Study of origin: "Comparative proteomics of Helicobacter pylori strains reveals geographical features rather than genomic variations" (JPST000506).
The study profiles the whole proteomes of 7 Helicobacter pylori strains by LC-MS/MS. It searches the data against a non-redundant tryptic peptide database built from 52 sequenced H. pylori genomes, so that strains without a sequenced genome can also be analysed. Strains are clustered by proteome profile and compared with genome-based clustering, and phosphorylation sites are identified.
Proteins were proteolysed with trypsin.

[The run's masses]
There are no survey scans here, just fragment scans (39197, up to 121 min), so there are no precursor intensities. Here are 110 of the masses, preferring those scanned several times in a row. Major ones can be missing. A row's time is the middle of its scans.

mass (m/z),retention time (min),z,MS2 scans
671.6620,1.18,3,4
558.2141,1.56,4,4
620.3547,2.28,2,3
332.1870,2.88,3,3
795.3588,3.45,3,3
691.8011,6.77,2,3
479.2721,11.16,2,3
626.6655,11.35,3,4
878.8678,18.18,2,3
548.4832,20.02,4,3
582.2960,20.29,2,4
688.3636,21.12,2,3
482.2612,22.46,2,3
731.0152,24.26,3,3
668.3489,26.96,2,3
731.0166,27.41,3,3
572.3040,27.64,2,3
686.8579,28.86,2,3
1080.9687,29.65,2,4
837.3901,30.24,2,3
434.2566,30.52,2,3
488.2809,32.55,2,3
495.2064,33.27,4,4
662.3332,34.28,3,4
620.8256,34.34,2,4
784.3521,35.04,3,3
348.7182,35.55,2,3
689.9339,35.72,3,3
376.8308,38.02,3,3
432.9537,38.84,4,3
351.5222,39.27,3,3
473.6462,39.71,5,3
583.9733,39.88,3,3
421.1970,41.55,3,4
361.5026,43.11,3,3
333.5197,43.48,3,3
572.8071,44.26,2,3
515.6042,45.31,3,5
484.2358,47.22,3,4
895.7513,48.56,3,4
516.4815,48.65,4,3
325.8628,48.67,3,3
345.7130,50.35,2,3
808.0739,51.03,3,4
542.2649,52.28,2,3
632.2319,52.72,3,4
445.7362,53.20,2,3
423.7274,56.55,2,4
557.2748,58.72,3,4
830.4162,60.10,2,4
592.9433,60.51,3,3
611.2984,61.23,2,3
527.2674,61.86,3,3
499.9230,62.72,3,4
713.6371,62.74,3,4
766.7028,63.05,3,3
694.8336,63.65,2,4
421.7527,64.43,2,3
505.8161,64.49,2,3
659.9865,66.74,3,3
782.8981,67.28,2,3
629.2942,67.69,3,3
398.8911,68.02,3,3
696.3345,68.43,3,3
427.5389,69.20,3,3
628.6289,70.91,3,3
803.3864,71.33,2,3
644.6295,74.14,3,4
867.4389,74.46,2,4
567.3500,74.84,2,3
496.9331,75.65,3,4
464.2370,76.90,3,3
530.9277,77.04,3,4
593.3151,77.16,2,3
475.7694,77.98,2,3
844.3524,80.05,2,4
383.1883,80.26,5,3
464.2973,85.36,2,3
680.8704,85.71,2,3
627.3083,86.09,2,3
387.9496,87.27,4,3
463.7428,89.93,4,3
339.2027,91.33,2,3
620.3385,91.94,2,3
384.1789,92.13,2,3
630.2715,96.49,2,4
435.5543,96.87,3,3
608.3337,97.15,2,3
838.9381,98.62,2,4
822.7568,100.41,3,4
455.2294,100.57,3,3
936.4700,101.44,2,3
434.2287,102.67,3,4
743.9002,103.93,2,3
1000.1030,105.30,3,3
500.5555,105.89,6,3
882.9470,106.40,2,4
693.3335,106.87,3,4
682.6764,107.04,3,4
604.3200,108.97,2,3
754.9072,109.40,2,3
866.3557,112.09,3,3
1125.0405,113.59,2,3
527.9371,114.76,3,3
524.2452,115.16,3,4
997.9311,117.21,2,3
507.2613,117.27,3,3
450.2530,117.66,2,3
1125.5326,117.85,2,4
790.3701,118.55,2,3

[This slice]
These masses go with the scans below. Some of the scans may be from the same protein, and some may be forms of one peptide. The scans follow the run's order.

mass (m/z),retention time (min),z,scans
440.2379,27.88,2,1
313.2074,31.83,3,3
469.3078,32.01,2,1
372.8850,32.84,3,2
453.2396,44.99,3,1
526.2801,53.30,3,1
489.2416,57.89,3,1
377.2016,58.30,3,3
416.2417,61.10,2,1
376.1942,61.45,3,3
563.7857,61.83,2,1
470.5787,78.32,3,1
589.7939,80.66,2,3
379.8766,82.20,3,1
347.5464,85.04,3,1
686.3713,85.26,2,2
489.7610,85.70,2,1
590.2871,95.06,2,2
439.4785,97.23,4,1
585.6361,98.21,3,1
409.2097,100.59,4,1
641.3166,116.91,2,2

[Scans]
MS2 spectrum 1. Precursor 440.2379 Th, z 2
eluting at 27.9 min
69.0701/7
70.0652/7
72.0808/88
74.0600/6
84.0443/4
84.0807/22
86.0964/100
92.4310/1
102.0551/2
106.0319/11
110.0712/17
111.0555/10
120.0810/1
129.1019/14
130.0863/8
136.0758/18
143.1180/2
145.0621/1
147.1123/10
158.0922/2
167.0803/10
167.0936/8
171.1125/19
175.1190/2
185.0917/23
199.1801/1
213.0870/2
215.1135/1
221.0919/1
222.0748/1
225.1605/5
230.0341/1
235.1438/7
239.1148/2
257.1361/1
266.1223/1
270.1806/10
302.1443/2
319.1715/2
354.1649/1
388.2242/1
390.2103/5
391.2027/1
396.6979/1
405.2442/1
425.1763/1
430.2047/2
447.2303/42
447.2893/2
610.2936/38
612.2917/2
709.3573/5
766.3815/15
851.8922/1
Fragment annotation:
y1 +R	175.1190
y3 +SG	319.1715
y4 +A	390.2103
y5 +G	447.2303
y6 +Y	610.2936
y7 +V	709.3573
y8 +G	766.3815
b2 +IG	171.1125
b3 +V	270.1806
y1-NH3	158.0922
y2-NH3	215.1135
y3-NH3	302.1443
y5-NH3	430.2047
a2	143.1180
internal-SG	145.0621
internal-YG	221.0919
V immonium	72.0808
L/I immonium	86.0964
Y immonium	136.0758
Top hit: IGVYGASGR, probability 99%
Protein: 4-hydroxy-tetrahydrodipicolinate reductase (dapB, A0ABD7CC77)

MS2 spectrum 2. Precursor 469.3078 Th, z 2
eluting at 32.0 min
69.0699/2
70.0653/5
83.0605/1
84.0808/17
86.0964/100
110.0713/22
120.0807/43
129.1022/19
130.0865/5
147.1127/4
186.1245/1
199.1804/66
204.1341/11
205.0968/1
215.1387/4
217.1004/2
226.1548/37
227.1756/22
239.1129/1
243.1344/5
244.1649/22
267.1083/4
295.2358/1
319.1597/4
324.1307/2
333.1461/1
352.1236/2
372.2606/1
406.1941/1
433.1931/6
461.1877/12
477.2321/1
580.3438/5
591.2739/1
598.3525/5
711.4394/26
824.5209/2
Fragment annotation:
y1 +K	147.1127
y2 +P	244.1649
y3 +K	372.2606
y5 +EP	598.3525
y6 +L	711.4394
y7 +I	824.5209
b2 +LI	227.1756
y1-H2O	129.1022
y1-NH3	130.0865
y2-H2O	226.1548
y5-H2O	580.3438
a2	199.1804
internal-LE-CO	215.1387
internal-LE	243.1344
P immonium	70.0653
K-NH3 immonium	84.0808
L/I immonium	86.0964
Top hit: LILEPKPK, probability 99%
Protein: Uncharacterized protein (HG562_03020, A0AAE7P7T9)

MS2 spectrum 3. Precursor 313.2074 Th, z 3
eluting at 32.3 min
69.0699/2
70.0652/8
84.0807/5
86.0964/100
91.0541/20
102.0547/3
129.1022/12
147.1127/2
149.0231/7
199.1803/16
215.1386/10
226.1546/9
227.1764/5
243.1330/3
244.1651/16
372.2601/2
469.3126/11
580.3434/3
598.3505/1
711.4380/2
Same neutral mass as scan 2, at another charge and at about the same time. Shared peaks include scan 2's b2, y1, y2, y3, y5 and y6.
Fragment annotation:
y1 +K	147.1127
y2 +P	244.1651
y3 +K	372.2601
y4 +P	469.3126
y5 +E	598.3505
y6 +L	711.4380
b2 +LI	227.1764
y1-H2O	129.1022
y2-H2O	226.1546
y5-H2O	580.3434
a2	199.1803
internal-LE-CO	215.1386
internal-LE	243.1330
P immonium	70.0652
K-NH3 immonium	84.0807
L/I immonium	86.0964
E immonium	102.0547
Top hit: LILEPKPK, probability 99%
Protein: Uncharacterized protein (HG562_03020, A0AAE7P7T9)

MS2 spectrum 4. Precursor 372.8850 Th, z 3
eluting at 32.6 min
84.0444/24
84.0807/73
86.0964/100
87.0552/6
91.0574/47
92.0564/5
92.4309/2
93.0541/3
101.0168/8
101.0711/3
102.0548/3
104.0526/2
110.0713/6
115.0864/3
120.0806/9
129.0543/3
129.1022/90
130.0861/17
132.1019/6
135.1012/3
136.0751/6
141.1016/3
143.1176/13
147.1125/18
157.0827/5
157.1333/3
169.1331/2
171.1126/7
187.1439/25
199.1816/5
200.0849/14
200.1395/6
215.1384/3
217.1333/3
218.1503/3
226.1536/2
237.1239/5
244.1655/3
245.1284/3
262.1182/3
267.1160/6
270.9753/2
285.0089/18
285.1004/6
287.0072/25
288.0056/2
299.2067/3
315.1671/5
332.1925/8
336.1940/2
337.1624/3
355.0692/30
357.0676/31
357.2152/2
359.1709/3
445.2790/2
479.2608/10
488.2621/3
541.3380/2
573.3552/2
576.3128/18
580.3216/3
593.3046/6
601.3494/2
Fragment annotation:
y1 +K	147.1125
y2 +A	218.1503
y3 +N	332.1925
y4 +F	479.2608
y5 +P	576.3128
b2 +TL	215.1384
b5 +KPT	541.3380
y1-H2O	129.1022
y1-NH3	130.0861
y2-H2O	200.1395
y3-NH3	315.1671
a2	187.1439
internal-PFN	359.1709
K-NH3 immonium	84.0807
L/I immonium	86.0964
N immonium	87.0552
F immonium	120.0806
Top hit: TLKPTPFNAK, probability 99%
Protein: Beta-ketoacyl-[acyl-carrier-protein] synthase III (fabH, O24994)

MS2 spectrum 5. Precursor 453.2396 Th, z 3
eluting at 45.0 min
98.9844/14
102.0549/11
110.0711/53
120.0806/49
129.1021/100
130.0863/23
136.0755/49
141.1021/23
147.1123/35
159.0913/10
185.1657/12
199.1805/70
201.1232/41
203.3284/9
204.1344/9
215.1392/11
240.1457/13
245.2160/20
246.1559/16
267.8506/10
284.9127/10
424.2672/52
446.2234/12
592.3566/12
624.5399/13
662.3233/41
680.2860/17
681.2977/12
Fragment annotation: none
Top hit: none found

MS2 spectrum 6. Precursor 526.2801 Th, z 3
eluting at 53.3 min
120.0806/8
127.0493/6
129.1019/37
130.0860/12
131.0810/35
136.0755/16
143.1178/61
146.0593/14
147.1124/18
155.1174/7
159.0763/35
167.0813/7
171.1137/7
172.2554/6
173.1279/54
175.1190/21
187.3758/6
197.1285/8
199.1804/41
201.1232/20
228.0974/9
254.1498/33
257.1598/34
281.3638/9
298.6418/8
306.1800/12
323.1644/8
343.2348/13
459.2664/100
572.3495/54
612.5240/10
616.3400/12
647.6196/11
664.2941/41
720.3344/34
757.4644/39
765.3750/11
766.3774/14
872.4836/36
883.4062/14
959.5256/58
Fragment annotation:
y1 +R	175.1190
y4 +GQV	459.2664
y5 +I	572.3495
y6 +K[Carbamidomethyl]	757.4644
y8 +SD	959.5256
b2 +AS	159.0763
y2-NH3	257.1598
b3-H2O	254.1498
a2	131.0810
internal-IG-CO	143.1178
internal-IG	171.1137
internal-SI-CO	173.1279
internal-SI	201.1232
Top hit: ASIGSTTSDK[Carbamidomethyl]IGQVR, probability 75%
Protein: Flagellin A (flaA, P0A0S1), if the peptide is right

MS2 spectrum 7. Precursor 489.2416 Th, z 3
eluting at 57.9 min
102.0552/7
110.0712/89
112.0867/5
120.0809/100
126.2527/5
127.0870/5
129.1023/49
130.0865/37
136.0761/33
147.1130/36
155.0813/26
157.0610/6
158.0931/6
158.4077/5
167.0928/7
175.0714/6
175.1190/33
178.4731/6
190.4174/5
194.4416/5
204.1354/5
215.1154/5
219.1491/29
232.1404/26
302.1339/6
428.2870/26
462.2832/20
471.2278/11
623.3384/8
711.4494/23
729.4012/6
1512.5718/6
Fragment annotation: none
Top hit: no confident match

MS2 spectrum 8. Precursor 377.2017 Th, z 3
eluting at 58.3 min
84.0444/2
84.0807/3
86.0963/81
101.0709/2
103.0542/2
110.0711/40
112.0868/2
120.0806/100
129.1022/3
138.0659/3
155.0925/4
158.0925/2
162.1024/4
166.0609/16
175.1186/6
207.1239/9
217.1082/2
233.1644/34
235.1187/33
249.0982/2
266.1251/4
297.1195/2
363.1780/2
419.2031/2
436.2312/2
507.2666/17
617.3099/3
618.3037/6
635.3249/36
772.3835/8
Fragment annotation:
y1 +R	175.1186
y3 +NF	436.2312
y4 +A	507.2666
y5 +Q	635.3249
y6 +H	772.3835
y1-NH3	158.0925
y3-NH3	419.2031
y5-NH3	618.3037
a2	233.1644
internal-PH-CO	207.1239
internal-PH	235.1187
internal-HQ	266.1251
internal-PHQ	363.1780
Q-NH3 immonium	84.0444
L/I immonium	86.0963
Q immonium	101.0709
H immonium	110.0711
R-NH3 immonium	112.0868
F immonium	120.0806
Top hit: FIPHQANFR, probability 99%
Protein: Beta-ketoacyl-[acyl-carrier-protein] synthase III (fabH, O24994)

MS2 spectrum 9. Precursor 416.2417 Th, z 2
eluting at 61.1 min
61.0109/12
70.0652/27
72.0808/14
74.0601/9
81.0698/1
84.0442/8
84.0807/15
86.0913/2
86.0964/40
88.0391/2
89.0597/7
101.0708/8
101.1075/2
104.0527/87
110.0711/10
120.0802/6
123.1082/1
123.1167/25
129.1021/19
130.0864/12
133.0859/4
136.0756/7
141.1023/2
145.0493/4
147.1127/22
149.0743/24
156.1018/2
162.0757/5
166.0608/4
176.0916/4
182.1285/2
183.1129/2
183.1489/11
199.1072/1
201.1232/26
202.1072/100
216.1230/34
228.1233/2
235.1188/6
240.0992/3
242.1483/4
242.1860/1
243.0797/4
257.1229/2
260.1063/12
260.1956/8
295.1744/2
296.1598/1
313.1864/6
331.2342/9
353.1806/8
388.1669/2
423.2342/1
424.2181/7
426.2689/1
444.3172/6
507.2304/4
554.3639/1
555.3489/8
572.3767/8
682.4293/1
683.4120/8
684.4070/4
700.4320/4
Fragment annotation:
y1 +K	147.1127
y2 +L	260.1956
y3 +A	331.2342
y4 +L	444.3172
y5 +Q	572.3767
y6 +Q	700.4320
b2 +MQ	260.1063
b3 +Q	388.1669
y1-H2O	129.1021
y1-NH3	130.0864
y2-H2O	242.1860
y5-NH3	555.3489
y6-NH3	683.4120
b2-NH3	243.0797
internal-QLA	313.1864
internal-QLAL	426.2689
Q-NH3 immonium	84.0442
K-NH3 immonium	84.0807
L/I immonium	86.0964
Q immonium	101.0708
K immonium	101.1075
M immonium	104.0527
Top hit: MQQLALK, probability 99%
Protein: 4-hydroxy-tetrahydrodipicolinate reductase (dapB, A0ABD7CC77)

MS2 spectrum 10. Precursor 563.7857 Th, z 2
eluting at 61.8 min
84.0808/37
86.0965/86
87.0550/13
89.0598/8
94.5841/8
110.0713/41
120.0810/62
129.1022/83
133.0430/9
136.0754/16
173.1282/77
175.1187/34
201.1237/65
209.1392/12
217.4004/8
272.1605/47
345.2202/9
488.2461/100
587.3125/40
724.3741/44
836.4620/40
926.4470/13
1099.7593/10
Fragment annotation:
y1 +R	175.1187
y4 +PSE	488.2461
y5 +V	587.3125
y6 +H	724.3741
y8 +AM	926.4470
b2 +SI	201.1237
b3 +A	272.1605
a2	173.1282
L/I immonium	86.0965
H immonium	110.0713
Top hit: SIAMHVPSER, probability 99%
Protein: Beta-ketoacyl-[acyl-carrier-protein] synthase III (fabH, O24994)

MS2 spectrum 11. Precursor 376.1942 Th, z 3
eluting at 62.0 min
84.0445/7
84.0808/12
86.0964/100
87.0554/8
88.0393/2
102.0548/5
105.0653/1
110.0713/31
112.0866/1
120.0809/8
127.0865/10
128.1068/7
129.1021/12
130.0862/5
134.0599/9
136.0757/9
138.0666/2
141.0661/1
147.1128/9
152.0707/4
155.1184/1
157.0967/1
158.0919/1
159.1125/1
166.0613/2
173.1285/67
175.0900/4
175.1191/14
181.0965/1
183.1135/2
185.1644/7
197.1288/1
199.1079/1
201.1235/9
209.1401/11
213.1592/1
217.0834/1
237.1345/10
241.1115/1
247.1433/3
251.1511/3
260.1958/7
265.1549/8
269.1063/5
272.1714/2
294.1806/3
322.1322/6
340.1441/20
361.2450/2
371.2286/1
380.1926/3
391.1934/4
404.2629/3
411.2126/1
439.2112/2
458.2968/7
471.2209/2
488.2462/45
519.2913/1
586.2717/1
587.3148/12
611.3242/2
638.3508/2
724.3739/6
The same neutral mass as scan 10, in a different charge state and at about the same time. Shared peaks include that scan's b2, y1, y4, y5 and y6.
Fragment annotation:
y1 +R	175.1191
y3 +SE	391.1934
y4 +P	488.2462
y5 +V	587.3148
y6 +H	724.3739
b2 +SI	201.1235
y1-NH3	158.0919
y4-NH3	471.2209
b2-H2O	183.1135
a2	173.1285
internal-VP	197.1288
internal-HV-CO	209.1401
internal-SE	217.0834
internal-HV	237.1345
internal-MH-CO	241.1115
internal-MH	269.1063
internal-AMH	340.1441
internal-AMHV	439.2112
E-H2O immonium	84.0445
L/I immonium	86.0964
E immonium	102.0548
H immonium	110.0713
R-NH3 immonium	112.0866
Top hit: SIAMHVPSER, probability 99%
Protein: Beta-ketoacyl-[acyl-carrier-protein] synthase III (fabH, O24994)

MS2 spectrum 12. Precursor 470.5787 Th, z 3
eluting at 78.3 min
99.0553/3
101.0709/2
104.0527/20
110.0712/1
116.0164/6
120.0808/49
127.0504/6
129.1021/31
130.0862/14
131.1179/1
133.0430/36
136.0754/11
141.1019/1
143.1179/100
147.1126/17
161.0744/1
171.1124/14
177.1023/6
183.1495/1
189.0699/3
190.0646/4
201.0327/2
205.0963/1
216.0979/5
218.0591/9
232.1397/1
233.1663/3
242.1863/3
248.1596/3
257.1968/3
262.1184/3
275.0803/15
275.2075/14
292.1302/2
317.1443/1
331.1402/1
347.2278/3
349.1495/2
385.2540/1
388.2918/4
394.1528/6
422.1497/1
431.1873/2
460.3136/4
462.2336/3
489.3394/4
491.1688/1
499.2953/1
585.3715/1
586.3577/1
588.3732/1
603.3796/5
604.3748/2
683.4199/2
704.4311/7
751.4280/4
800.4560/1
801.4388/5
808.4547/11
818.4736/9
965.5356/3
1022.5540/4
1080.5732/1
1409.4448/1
Fragment annotation:
y1 +K	147.1126
y2 +K	275.2075
y3 +I	388.2918
y4 +T	489.3394
y5 +N	603.3796
y6 +T	704.4311
y7 +N	818.4736
y8 +F	965.5356
y9 +G	1022.5540
b2 +GL	171.1124
b3 +C[Carbamidomethyl]	331.1402
y1-H2O	129.1021
y1-NH3	130.0862
y2-H2O	257.1968
y5-H2O	585.3715
y5-NH3	586.3577
y7-H2O	800.4560
y7-NH3	801.4388
a2	143.1179
internal-GF-CO	177.1023
internal-C[Carbamidomethyl]G-CO	190.0646
internal-GF	205.0963
internal-NT	216.0979
internal-C[Carbamidomethyl]G	218.0591
internal-IK	242.1863
internal-FN	262.1184
internal-C[Carbamidomethyl]GG	275.0803
internal-TNT	317.1443
internal-C[Carbamidomethyl]GGF	422.1497
internal-NTNT	431.1873
F immonium	120.0808
C(cam) immonium	133.0430
Top hit: GLC[Carbamidomethyl]GGFNTNTIKK, probability 99%
Protein: ATP synthase gamma chain (atpG, P56082)

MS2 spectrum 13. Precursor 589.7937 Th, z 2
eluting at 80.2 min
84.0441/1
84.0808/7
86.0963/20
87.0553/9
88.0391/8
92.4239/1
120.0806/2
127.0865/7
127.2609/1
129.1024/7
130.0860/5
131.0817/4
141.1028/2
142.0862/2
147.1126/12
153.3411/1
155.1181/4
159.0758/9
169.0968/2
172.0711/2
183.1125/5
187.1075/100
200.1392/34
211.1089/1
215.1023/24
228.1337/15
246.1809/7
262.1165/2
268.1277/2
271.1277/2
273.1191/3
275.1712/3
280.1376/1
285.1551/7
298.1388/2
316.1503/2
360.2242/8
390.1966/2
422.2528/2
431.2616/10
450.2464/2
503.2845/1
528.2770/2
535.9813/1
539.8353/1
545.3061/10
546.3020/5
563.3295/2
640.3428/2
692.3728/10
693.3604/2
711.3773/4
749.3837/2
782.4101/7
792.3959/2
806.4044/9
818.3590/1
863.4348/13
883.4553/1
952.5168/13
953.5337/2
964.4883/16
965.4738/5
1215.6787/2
Fragment annotation:
y1 +K	147.1126
y2 +V	246.1809
y3 +N	360.2242
y4 +A	431.2616
y5 +N	545.3061
y6 +F	692.3728
y8 +GN	863.4348
y9 +T	964.4883
b2 +DV	215.1023
b3 +T	316.1503
y1-H2O	129.1024
y1-NH3	130.0860
y5-NH3	528.2770
b3-H2O	298.1388
a1	88.0391
a2	187.1075
internal-TG-CO	131.0817
internal-TG	159.0758
internal-GN	172.0711
internal-NF	262.1165
internal-TGN	273.1191
internal-ANV	285.1551
K-NH3 immonium	84.0808
N immonium	87.0553
F immonium	120.0806
Top hit: DVTGNFNANVK, probability 99%
Protein: Flagellin A (flaA, P0A0S1)

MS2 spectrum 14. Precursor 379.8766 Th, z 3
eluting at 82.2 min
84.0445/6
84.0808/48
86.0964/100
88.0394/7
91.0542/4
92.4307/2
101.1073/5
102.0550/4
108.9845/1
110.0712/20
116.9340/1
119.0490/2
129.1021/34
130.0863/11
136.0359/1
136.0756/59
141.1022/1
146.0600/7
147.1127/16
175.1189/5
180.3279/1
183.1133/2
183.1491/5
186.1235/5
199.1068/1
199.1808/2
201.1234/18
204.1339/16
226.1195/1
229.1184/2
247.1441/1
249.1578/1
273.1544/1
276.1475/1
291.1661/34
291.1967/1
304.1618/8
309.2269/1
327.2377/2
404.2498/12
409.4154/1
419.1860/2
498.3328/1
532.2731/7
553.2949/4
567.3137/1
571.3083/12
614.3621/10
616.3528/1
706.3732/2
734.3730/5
Fragment annotation:
y1 +K	147.1127
y2 +G	204.1339
y3 +S	291.1661
y4 +L	404.2498
y5 +Y	567.3137
b3 +KVV	327.2377
b5 +ED	571.3083
b6 +Y	734.3730
y1-H2O	129.1021
y1-NH3	130.0863
y2-H2O	186.1235
y3-H2O	273.1544
b3-H2O	309.2269
b5-H2O	553.2949
a1	101.1073
a6	706.3732
internal-LS-H2O	183.1133
internal-LS	201.1234
internal-VE	229.1184
E-H2O immonium	84.0445
K-NH3 immonium	84.0808
L/I immonium	86.0964
D immonium	88.0394
E immonium	102.0550
Y immonium	136.0756
Top hit: KVVEDYLSGK, probability 99%
Protein: ATP synthase gamma chain (atpG, P56082)

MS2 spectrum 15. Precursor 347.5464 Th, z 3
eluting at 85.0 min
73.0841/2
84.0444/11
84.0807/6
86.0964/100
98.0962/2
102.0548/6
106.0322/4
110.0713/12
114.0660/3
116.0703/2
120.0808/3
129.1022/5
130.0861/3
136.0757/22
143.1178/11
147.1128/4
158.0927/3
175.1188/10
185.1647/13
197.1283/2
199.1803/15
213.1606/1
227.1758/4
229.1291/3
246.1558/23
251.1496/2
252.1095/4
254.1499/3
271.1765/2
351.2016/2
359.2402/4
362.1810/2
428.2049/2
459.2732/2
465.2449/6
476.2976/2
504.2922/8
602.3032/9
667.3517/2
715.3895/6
Fragment annotation:
y1 +K	147.1128
y3 +GF	351.2016
y4 +N	465.2449
y5 +H	602.3032
y6 +I	715.3895
b2 +VI	213.1606
y1-H2O	129.1022
y1-NH3	130.0861
a2	185.1647
internal-II-CO	199.1803
internal-II	227.1758
internal-IH	251.1496
internal-HN	252.1095
K-NH3 immonium	84.0807
L/I immonium	86.0964
H immonium	110.0713
F immonium	120.0808
Top hit: VIIIHNGFK, probability 99%
Protein: ATP synthase gamma chain (atpG, P56082)

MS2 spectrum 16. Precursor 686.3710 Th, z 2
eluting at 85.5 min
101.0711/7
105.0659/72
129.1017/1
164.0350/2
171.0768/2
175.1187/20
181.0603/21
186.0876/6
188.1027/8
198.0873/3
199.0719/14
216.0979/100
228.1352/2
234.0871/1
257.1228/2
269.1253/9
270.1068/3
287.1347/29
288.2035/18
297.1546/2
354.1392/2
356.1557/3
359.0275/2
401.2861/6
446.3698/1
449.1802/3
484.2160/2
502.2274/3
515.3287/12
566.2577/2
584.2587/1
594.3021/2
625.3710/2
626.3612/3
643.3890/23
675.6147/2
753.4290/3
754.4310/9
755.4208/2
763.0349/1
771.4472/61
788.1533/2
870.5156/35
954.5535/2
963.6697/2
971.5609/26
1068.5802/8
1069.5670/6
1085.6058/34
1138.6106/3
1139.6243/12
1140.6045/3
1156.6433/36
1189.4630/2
Fragment annotation:
y1 +R	175.1187
y2 +L	288.2035
y3 +I	401.2861
y4 +N	515.3287
y5 +Q	643.3890
y6 +Q	771.4472
y7 +V	870.5156
y8 +T	971.5609
y9 +N	1085.6058
y10 +A	1156.6433
b2 +SQ	216.0979
b3 +A	287.1347
b5 +NT	502.2274
y5-NH3	626.3612
y9-NH3	1068.5802
y10-NH3	1139.6243
b2-H2O	198.0873
b2-NH3	199.0719
b3-H2O	269.1253
b3-NH3	270.1068
b5-H2O	484.2160
a2	188.1027
internal-AN	186.0876
internal-VQ	228.1352
internal-QQ	257.1228
Q immonium	101.0711
Top hit: SQANTVQQNILR, probability 99%
Protein: Flagellin A (flaA, P0A0S1)

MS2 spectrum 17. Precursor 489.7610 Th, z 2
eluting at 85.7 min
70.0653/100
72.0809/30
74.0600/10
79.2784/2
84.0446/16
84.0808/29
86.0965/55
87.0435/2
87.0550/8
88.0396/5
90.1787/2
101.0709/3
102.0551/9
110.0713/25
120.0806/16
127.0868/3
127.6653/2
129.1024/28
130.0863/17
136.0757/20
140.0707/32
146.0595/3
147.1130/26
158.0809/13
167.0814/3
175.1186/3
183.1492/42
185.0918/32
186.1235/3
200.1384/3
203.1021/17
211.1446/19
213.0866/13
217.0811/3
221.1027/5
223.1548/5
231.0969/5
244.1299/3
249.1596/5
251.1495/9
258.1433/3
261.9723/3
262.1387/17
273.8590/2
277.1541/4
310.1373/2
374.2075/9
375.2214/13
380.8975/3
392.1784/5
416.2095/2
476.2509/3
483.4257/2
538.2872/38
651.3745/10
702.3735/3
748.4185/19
Fragment annotation:
y1 +K	147.1130
y2 +D	262.1387
y3 +L	375.2214
y4 +Y	538.2872
y5 +I	651.3745
y6 +P	748.4185
b2 +ET	231.0969
y1-H2O	129.1024
y1-NH3	130.0863
y2-H2O	244.1299
b2-H2O	213.0866
b3-H2O	310.1373
a1	102.0551
a2	203.1021
internal-PI-CO	183.1492
internal-PI	211.1446
internal-IY-CO	249.1596
internal-IY	277.1541
internal-PIY	374.2075
internal-YLD	392.1784
P immonium	70.0653
T immonium	74.0600
E-H2O immonium	84.0446
K-NH3 immonium	84.0808
L/I immonium	86.0965
D immonium	88.0396
Y immonium	136.0757
Top hit: ETPIYLDK, probability 99%
Protein: Uncharacterized metallophosphoesterase HP_1044 (HP_1044, O25685) (or a close relative)

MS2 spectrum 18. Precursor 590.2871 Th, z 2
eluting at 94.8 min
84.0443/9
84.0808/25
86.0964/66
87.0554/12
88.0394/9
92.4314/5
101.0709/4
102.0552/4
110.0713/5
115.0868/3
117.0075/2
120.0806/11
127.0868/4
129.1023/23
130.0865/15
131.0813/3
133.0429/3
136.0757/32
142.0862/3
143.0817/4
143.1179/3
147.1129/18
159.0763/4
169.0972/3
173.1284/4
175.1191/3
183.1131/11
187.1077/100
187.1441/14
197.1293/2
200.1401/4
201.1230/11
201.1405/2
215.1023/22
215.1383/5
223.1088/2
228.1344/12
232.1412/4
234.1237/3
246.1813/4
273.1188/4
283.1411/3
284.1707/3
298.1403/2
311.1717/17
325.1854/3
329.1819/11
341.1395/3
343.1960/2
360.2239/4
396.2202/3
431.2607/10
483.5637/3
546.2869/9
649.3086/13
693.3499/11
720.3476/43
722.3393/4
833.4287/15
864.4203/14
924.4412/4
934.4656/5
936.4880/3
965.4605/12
Compared with scan 13, the neutral mass is about 0.99 Da heavier. The peaks in common include scan 13's b2, y1, y2, y3 and y4. Moved by the same mass: scan 13's y5 to 546.2869, y6 to 693.3499, y8 to 864.4203, y9 to 965.4605.
Fragment annotation:
y1 +K	147.1129
y2 +V	246.1813
y3 +N	360.2239
y4 +A	431.2607
y5 +N[Deamidated]	546.2869
y6 +F	693.3499
y8 +GN	864.4203
y9 +T	965.4605
b2 +DV	215.1023
y1-H2O	129.1023
y1-NH3	130.0865
y3-NH3	343.1960
b3-H2O	298.1403
a1	88.0394
a2	187.1077
internal-TGN	273.1188
K-NH3 immonium	84.0808
N immonium	87.0554
F immonium	120.0806
Top hit: DVTGNFN[Deamidated]ANVK, probability 99%
Protein: Flagellin A (flaA, P0A0S1)

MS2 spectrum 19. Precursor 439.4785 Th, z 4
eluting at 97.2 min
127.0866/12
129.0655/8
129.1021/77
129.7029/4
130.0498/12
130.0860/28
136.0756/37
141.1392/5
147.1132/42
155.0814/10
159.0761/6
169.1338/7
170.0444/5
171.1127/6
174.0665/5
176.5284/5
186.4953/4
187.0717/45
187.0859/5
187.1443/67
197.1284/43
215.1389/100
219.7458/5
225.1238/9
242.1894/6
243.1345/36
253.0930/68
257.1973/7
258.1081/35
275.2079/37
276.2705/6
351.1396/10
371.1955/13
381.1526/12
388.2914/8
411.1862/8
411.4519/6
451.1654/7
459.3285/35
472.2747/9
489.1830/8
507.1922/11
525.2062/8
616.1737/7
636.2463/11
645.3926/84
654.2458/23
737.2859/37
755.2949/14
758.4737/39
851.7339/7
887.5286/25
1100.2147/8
Fragment annotation:
y1 +K	147.1132
y2 +K	275.2079
y3 +I	388.2914
y4 +A	459.3285
y6 +GE	645.3926
y7 +I	758.4737
y8 +E	887.5286
b2 +DH	253.0930
b3 +Q	381.1526
b5 +GS	525.2062
b6 +E	654.2458
b7 +T	755.2949
y1-H2O	129.1021
y1-NH3	130.0860
y2-H2O	257.1973
b5-H2O	507.1922
b7-H2O	737.2859
internal-GE-CO	159.0761
internal-IG	171.1127
internal-GE	187.0717
internal-TI-CO	187.1443
internal-TI-H2O	197.1284
internal-TI	215.1389
internal-IE-H2O	225.1238
internal-IE	243.1345
internal-GEA	258.1081
Top hit: DHQGSETIEIGEAIKK, probability 99%
Protein: Uncharacterized protein (HG562_03020, A0AAE7P7T9)

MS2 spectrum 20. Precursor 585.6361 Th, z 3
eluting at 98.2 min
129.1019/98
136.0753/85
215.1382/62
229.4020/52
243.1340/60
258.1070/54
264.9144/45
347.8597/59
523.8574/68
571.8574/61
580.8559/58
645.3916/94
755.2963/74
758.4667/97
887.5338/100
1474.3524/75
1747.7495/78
The same neutral mass as scan 19, at another charge. The peaks in common include that scan's b7, y6, y7 and y8.
Fragment annotation:
y6	645.3916
y7 +I	758.4667
y8 +E	887.5338
b7	755.2963
y1-H2O	129.1019
internal-GEA	258.1070
Top hit: DHQGSETIEIGEAIKK, probability 90%
Protein: Uncharacterized protein (HG562_03020, A0AAE7P7T9)

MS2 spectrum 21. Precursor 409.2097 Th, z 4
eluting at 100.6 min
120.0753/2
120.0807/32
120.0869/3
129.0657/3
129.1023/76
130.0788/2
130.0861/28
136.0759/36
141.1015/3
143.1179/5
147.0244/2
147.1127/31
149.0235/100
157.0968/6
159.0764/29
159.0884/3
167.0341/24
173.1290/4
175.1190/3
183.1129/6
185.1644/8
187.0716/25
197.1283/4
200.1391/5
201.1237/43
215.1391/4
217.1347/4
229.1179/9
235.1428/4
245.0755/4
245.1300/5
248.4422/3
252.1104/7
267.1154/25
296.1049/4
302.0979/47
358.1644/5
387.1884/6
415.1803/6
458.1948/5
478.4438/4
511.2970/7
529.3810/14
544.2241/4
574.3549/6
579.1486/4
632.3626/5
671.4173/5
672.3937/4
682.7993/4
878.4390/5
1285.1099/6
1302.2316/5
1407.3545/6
Fragment annotation:
y1 +K	147.1127
y4 +HNL	511.2970
y7 +ETH	878.4390
b2 +DA	187.0716
b3 +D	302.0979
b4 +I	415.1803
b5 +E	544.2241
y1-H2O	129.1023
y1-NH3	130.0861
a2	159.0764
a4	387.1884
Top hit: DADIEIVETHHNLK, probability 99%
Protein: 4-hydroxy-tetrahydrodipicolinate reductase (dapB, A0ABD7CC77)

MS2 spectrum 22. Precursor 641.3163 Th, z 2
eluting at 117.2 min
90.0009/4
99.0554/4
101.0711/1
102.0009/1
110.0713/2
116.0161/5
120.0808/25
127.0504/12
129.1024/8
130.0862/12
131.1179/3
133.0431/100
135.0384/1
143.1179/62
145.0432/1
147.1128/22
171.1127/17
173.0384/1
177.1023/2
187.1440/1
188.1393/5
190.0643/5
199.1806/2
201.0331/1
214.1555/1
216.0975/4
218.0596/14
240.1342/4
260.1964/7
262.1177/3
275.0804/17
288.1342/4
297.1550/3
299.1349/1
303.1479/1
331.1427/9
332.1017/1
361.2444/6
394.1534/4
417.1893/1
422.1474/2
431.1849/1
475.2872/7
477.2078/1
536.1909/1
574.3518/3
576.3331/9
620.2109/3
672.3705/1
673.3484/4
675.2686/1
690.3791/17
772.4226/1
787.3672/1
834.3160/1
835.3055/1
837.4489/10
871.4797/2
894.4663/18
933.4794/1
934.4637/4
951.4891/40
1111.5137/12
Compared with scan 12, this peptide measures about 128.10 Da lighter. The peaks in common include that scan's b2, b3 and y1. Moved by the same mass: scan 12's y3 to 260.1964 (y2 here), y4 to 361.2444 (y3 here), y5 to 475.2872 (y4 here), y6 to 576.3331 (y5 here), y7 to 690.3791 (y6 here).
Fragment annotation:
y1 +K	147.1128
y2 +I	260.1964
y3 +T	361.2444
y4 +N	475.2872
y5 +T	576.3331
y6 +N	690.3791
y7 +F	837.4489
y8 +G	894.4663
y9 +G	951.4891
y10 +C[Carbamidomethyl]	1111.5137
b2 +GL	171.1127
b3 +C[Carbamidomethyl]	331.1427
y1-H2O	129.1024
y1-NH3	130.0862
y6-H2O	672.3705
y6-NH3	673.3484
y9-H2O	933.4794
y9-NH3	934.4637
a2	143.1179
a3	303.1479
internal-C[Carbamidomethyl]G-CO	190.0643
internal-NT	216.0975
internal-C[Carbamidomethyl]G	218.0596
internal-FN	262.1177
internal-C[Carbamidomethyl]GG	275.0804
internal-C[Carbamidomethyl]GGF	422.1474
internal-NTNT	431.1849
internal-FNTN	477.2078
F immonium	120.0808
C(cam) immonium	133.0431
Top hit: GLC[Carbamidomethyl]GGFNTNTIK, probability 99%
Protein: ATP synthase gamma chain (atpG, P56082)

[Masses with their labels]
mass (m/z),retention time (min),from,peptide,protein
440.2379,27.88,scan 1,IGVYGASGR,dapB
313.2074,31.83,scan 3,LILEPKPK,Uncharacterized protein (A0AAE7P7T9)
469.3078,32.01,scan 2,LILEPKPK,Uncharacterized protein (A0AAE7P7T9)
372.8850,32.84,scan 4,TLKPTPFNAK,fabH
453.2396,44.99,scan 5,not assigned,-
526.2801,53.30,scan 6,ASIGSTTSDK[Carbamidomethyl]IGQVR (uncertain),"flaA, if the peptide is right"
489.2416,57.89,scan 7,not assigned,-
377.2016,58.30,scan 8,FIPHQANFR,fabH
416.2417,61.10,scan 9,MQQLALK,dapB
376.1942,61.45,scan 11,SIAMHVPSER,fabH
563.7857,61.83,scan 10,SIAMHVPSER,fabH
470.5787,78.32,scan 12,GLC[Carbamidomethyl]GGFNTNTIKK,atpG
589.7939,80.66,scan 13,DVTGNFNANVK,flaA
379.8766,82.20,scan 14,KVVEDYLSGK,atpG
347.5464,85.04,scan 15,VIIIHNGFK,atpG
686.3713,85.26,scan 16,SQANTVQQNILR,flaA
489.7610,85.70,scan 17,ETPIYLDK,HP_1044 (or a close relative)
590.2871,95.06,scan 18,DVTGNFN[Deamidated]ANVK,flaA
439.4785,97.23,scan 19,DHQGSETIEIGEAIKK,Uncharacterized protein (A0AAE7P7T9)
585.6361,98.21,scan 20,DHQGSETIEIGEAIKK,Uncharacterized protein (A0AAE7P7T9)
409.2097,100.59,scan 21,DADIEIVETHHNLK,dapB
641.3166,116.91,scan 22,GLC[Carbamidomethyl]GGFNTNTIK,atpG

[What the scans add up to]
- Scans 1, 9 and 21: 3 peptides of 4-hydroxy-tetrahydrodipicolinate reductase (dapB, A0ABD7CC77). These scans cover residues 3-11, 103-109 and 138-151 of its 254 residues.
- Scans 2, 3, 19 and 20: 2 peptides of Uncharacterized protein (HG562_03020, A0AAE7P7T9). These scans cover residues 79-86 and 96-111 of its 175 residues.
- Scans 4, 8, 10 and 11: 3 peptides of Beta-ketoacyl-[acyl-carrier-protein] synthase III (fabH, O24994). These scans cover residues 9-18, 199-208 and 252-260 of its 331 residues.
- Scans 12, 14, 15 and 22: 4 peptides of ATP synthase gamma chain (atpG, P56082). These scans cover residues 94-106, 163-172 and 176-184 of its 301 residues.
- Scans 13, 16 and 18: 2 peptides of Flagellin A (flaA, P0A0S1). These scans cover residues 382-392 and 496-507 of its 510 residues. Scan 6 may belong here too.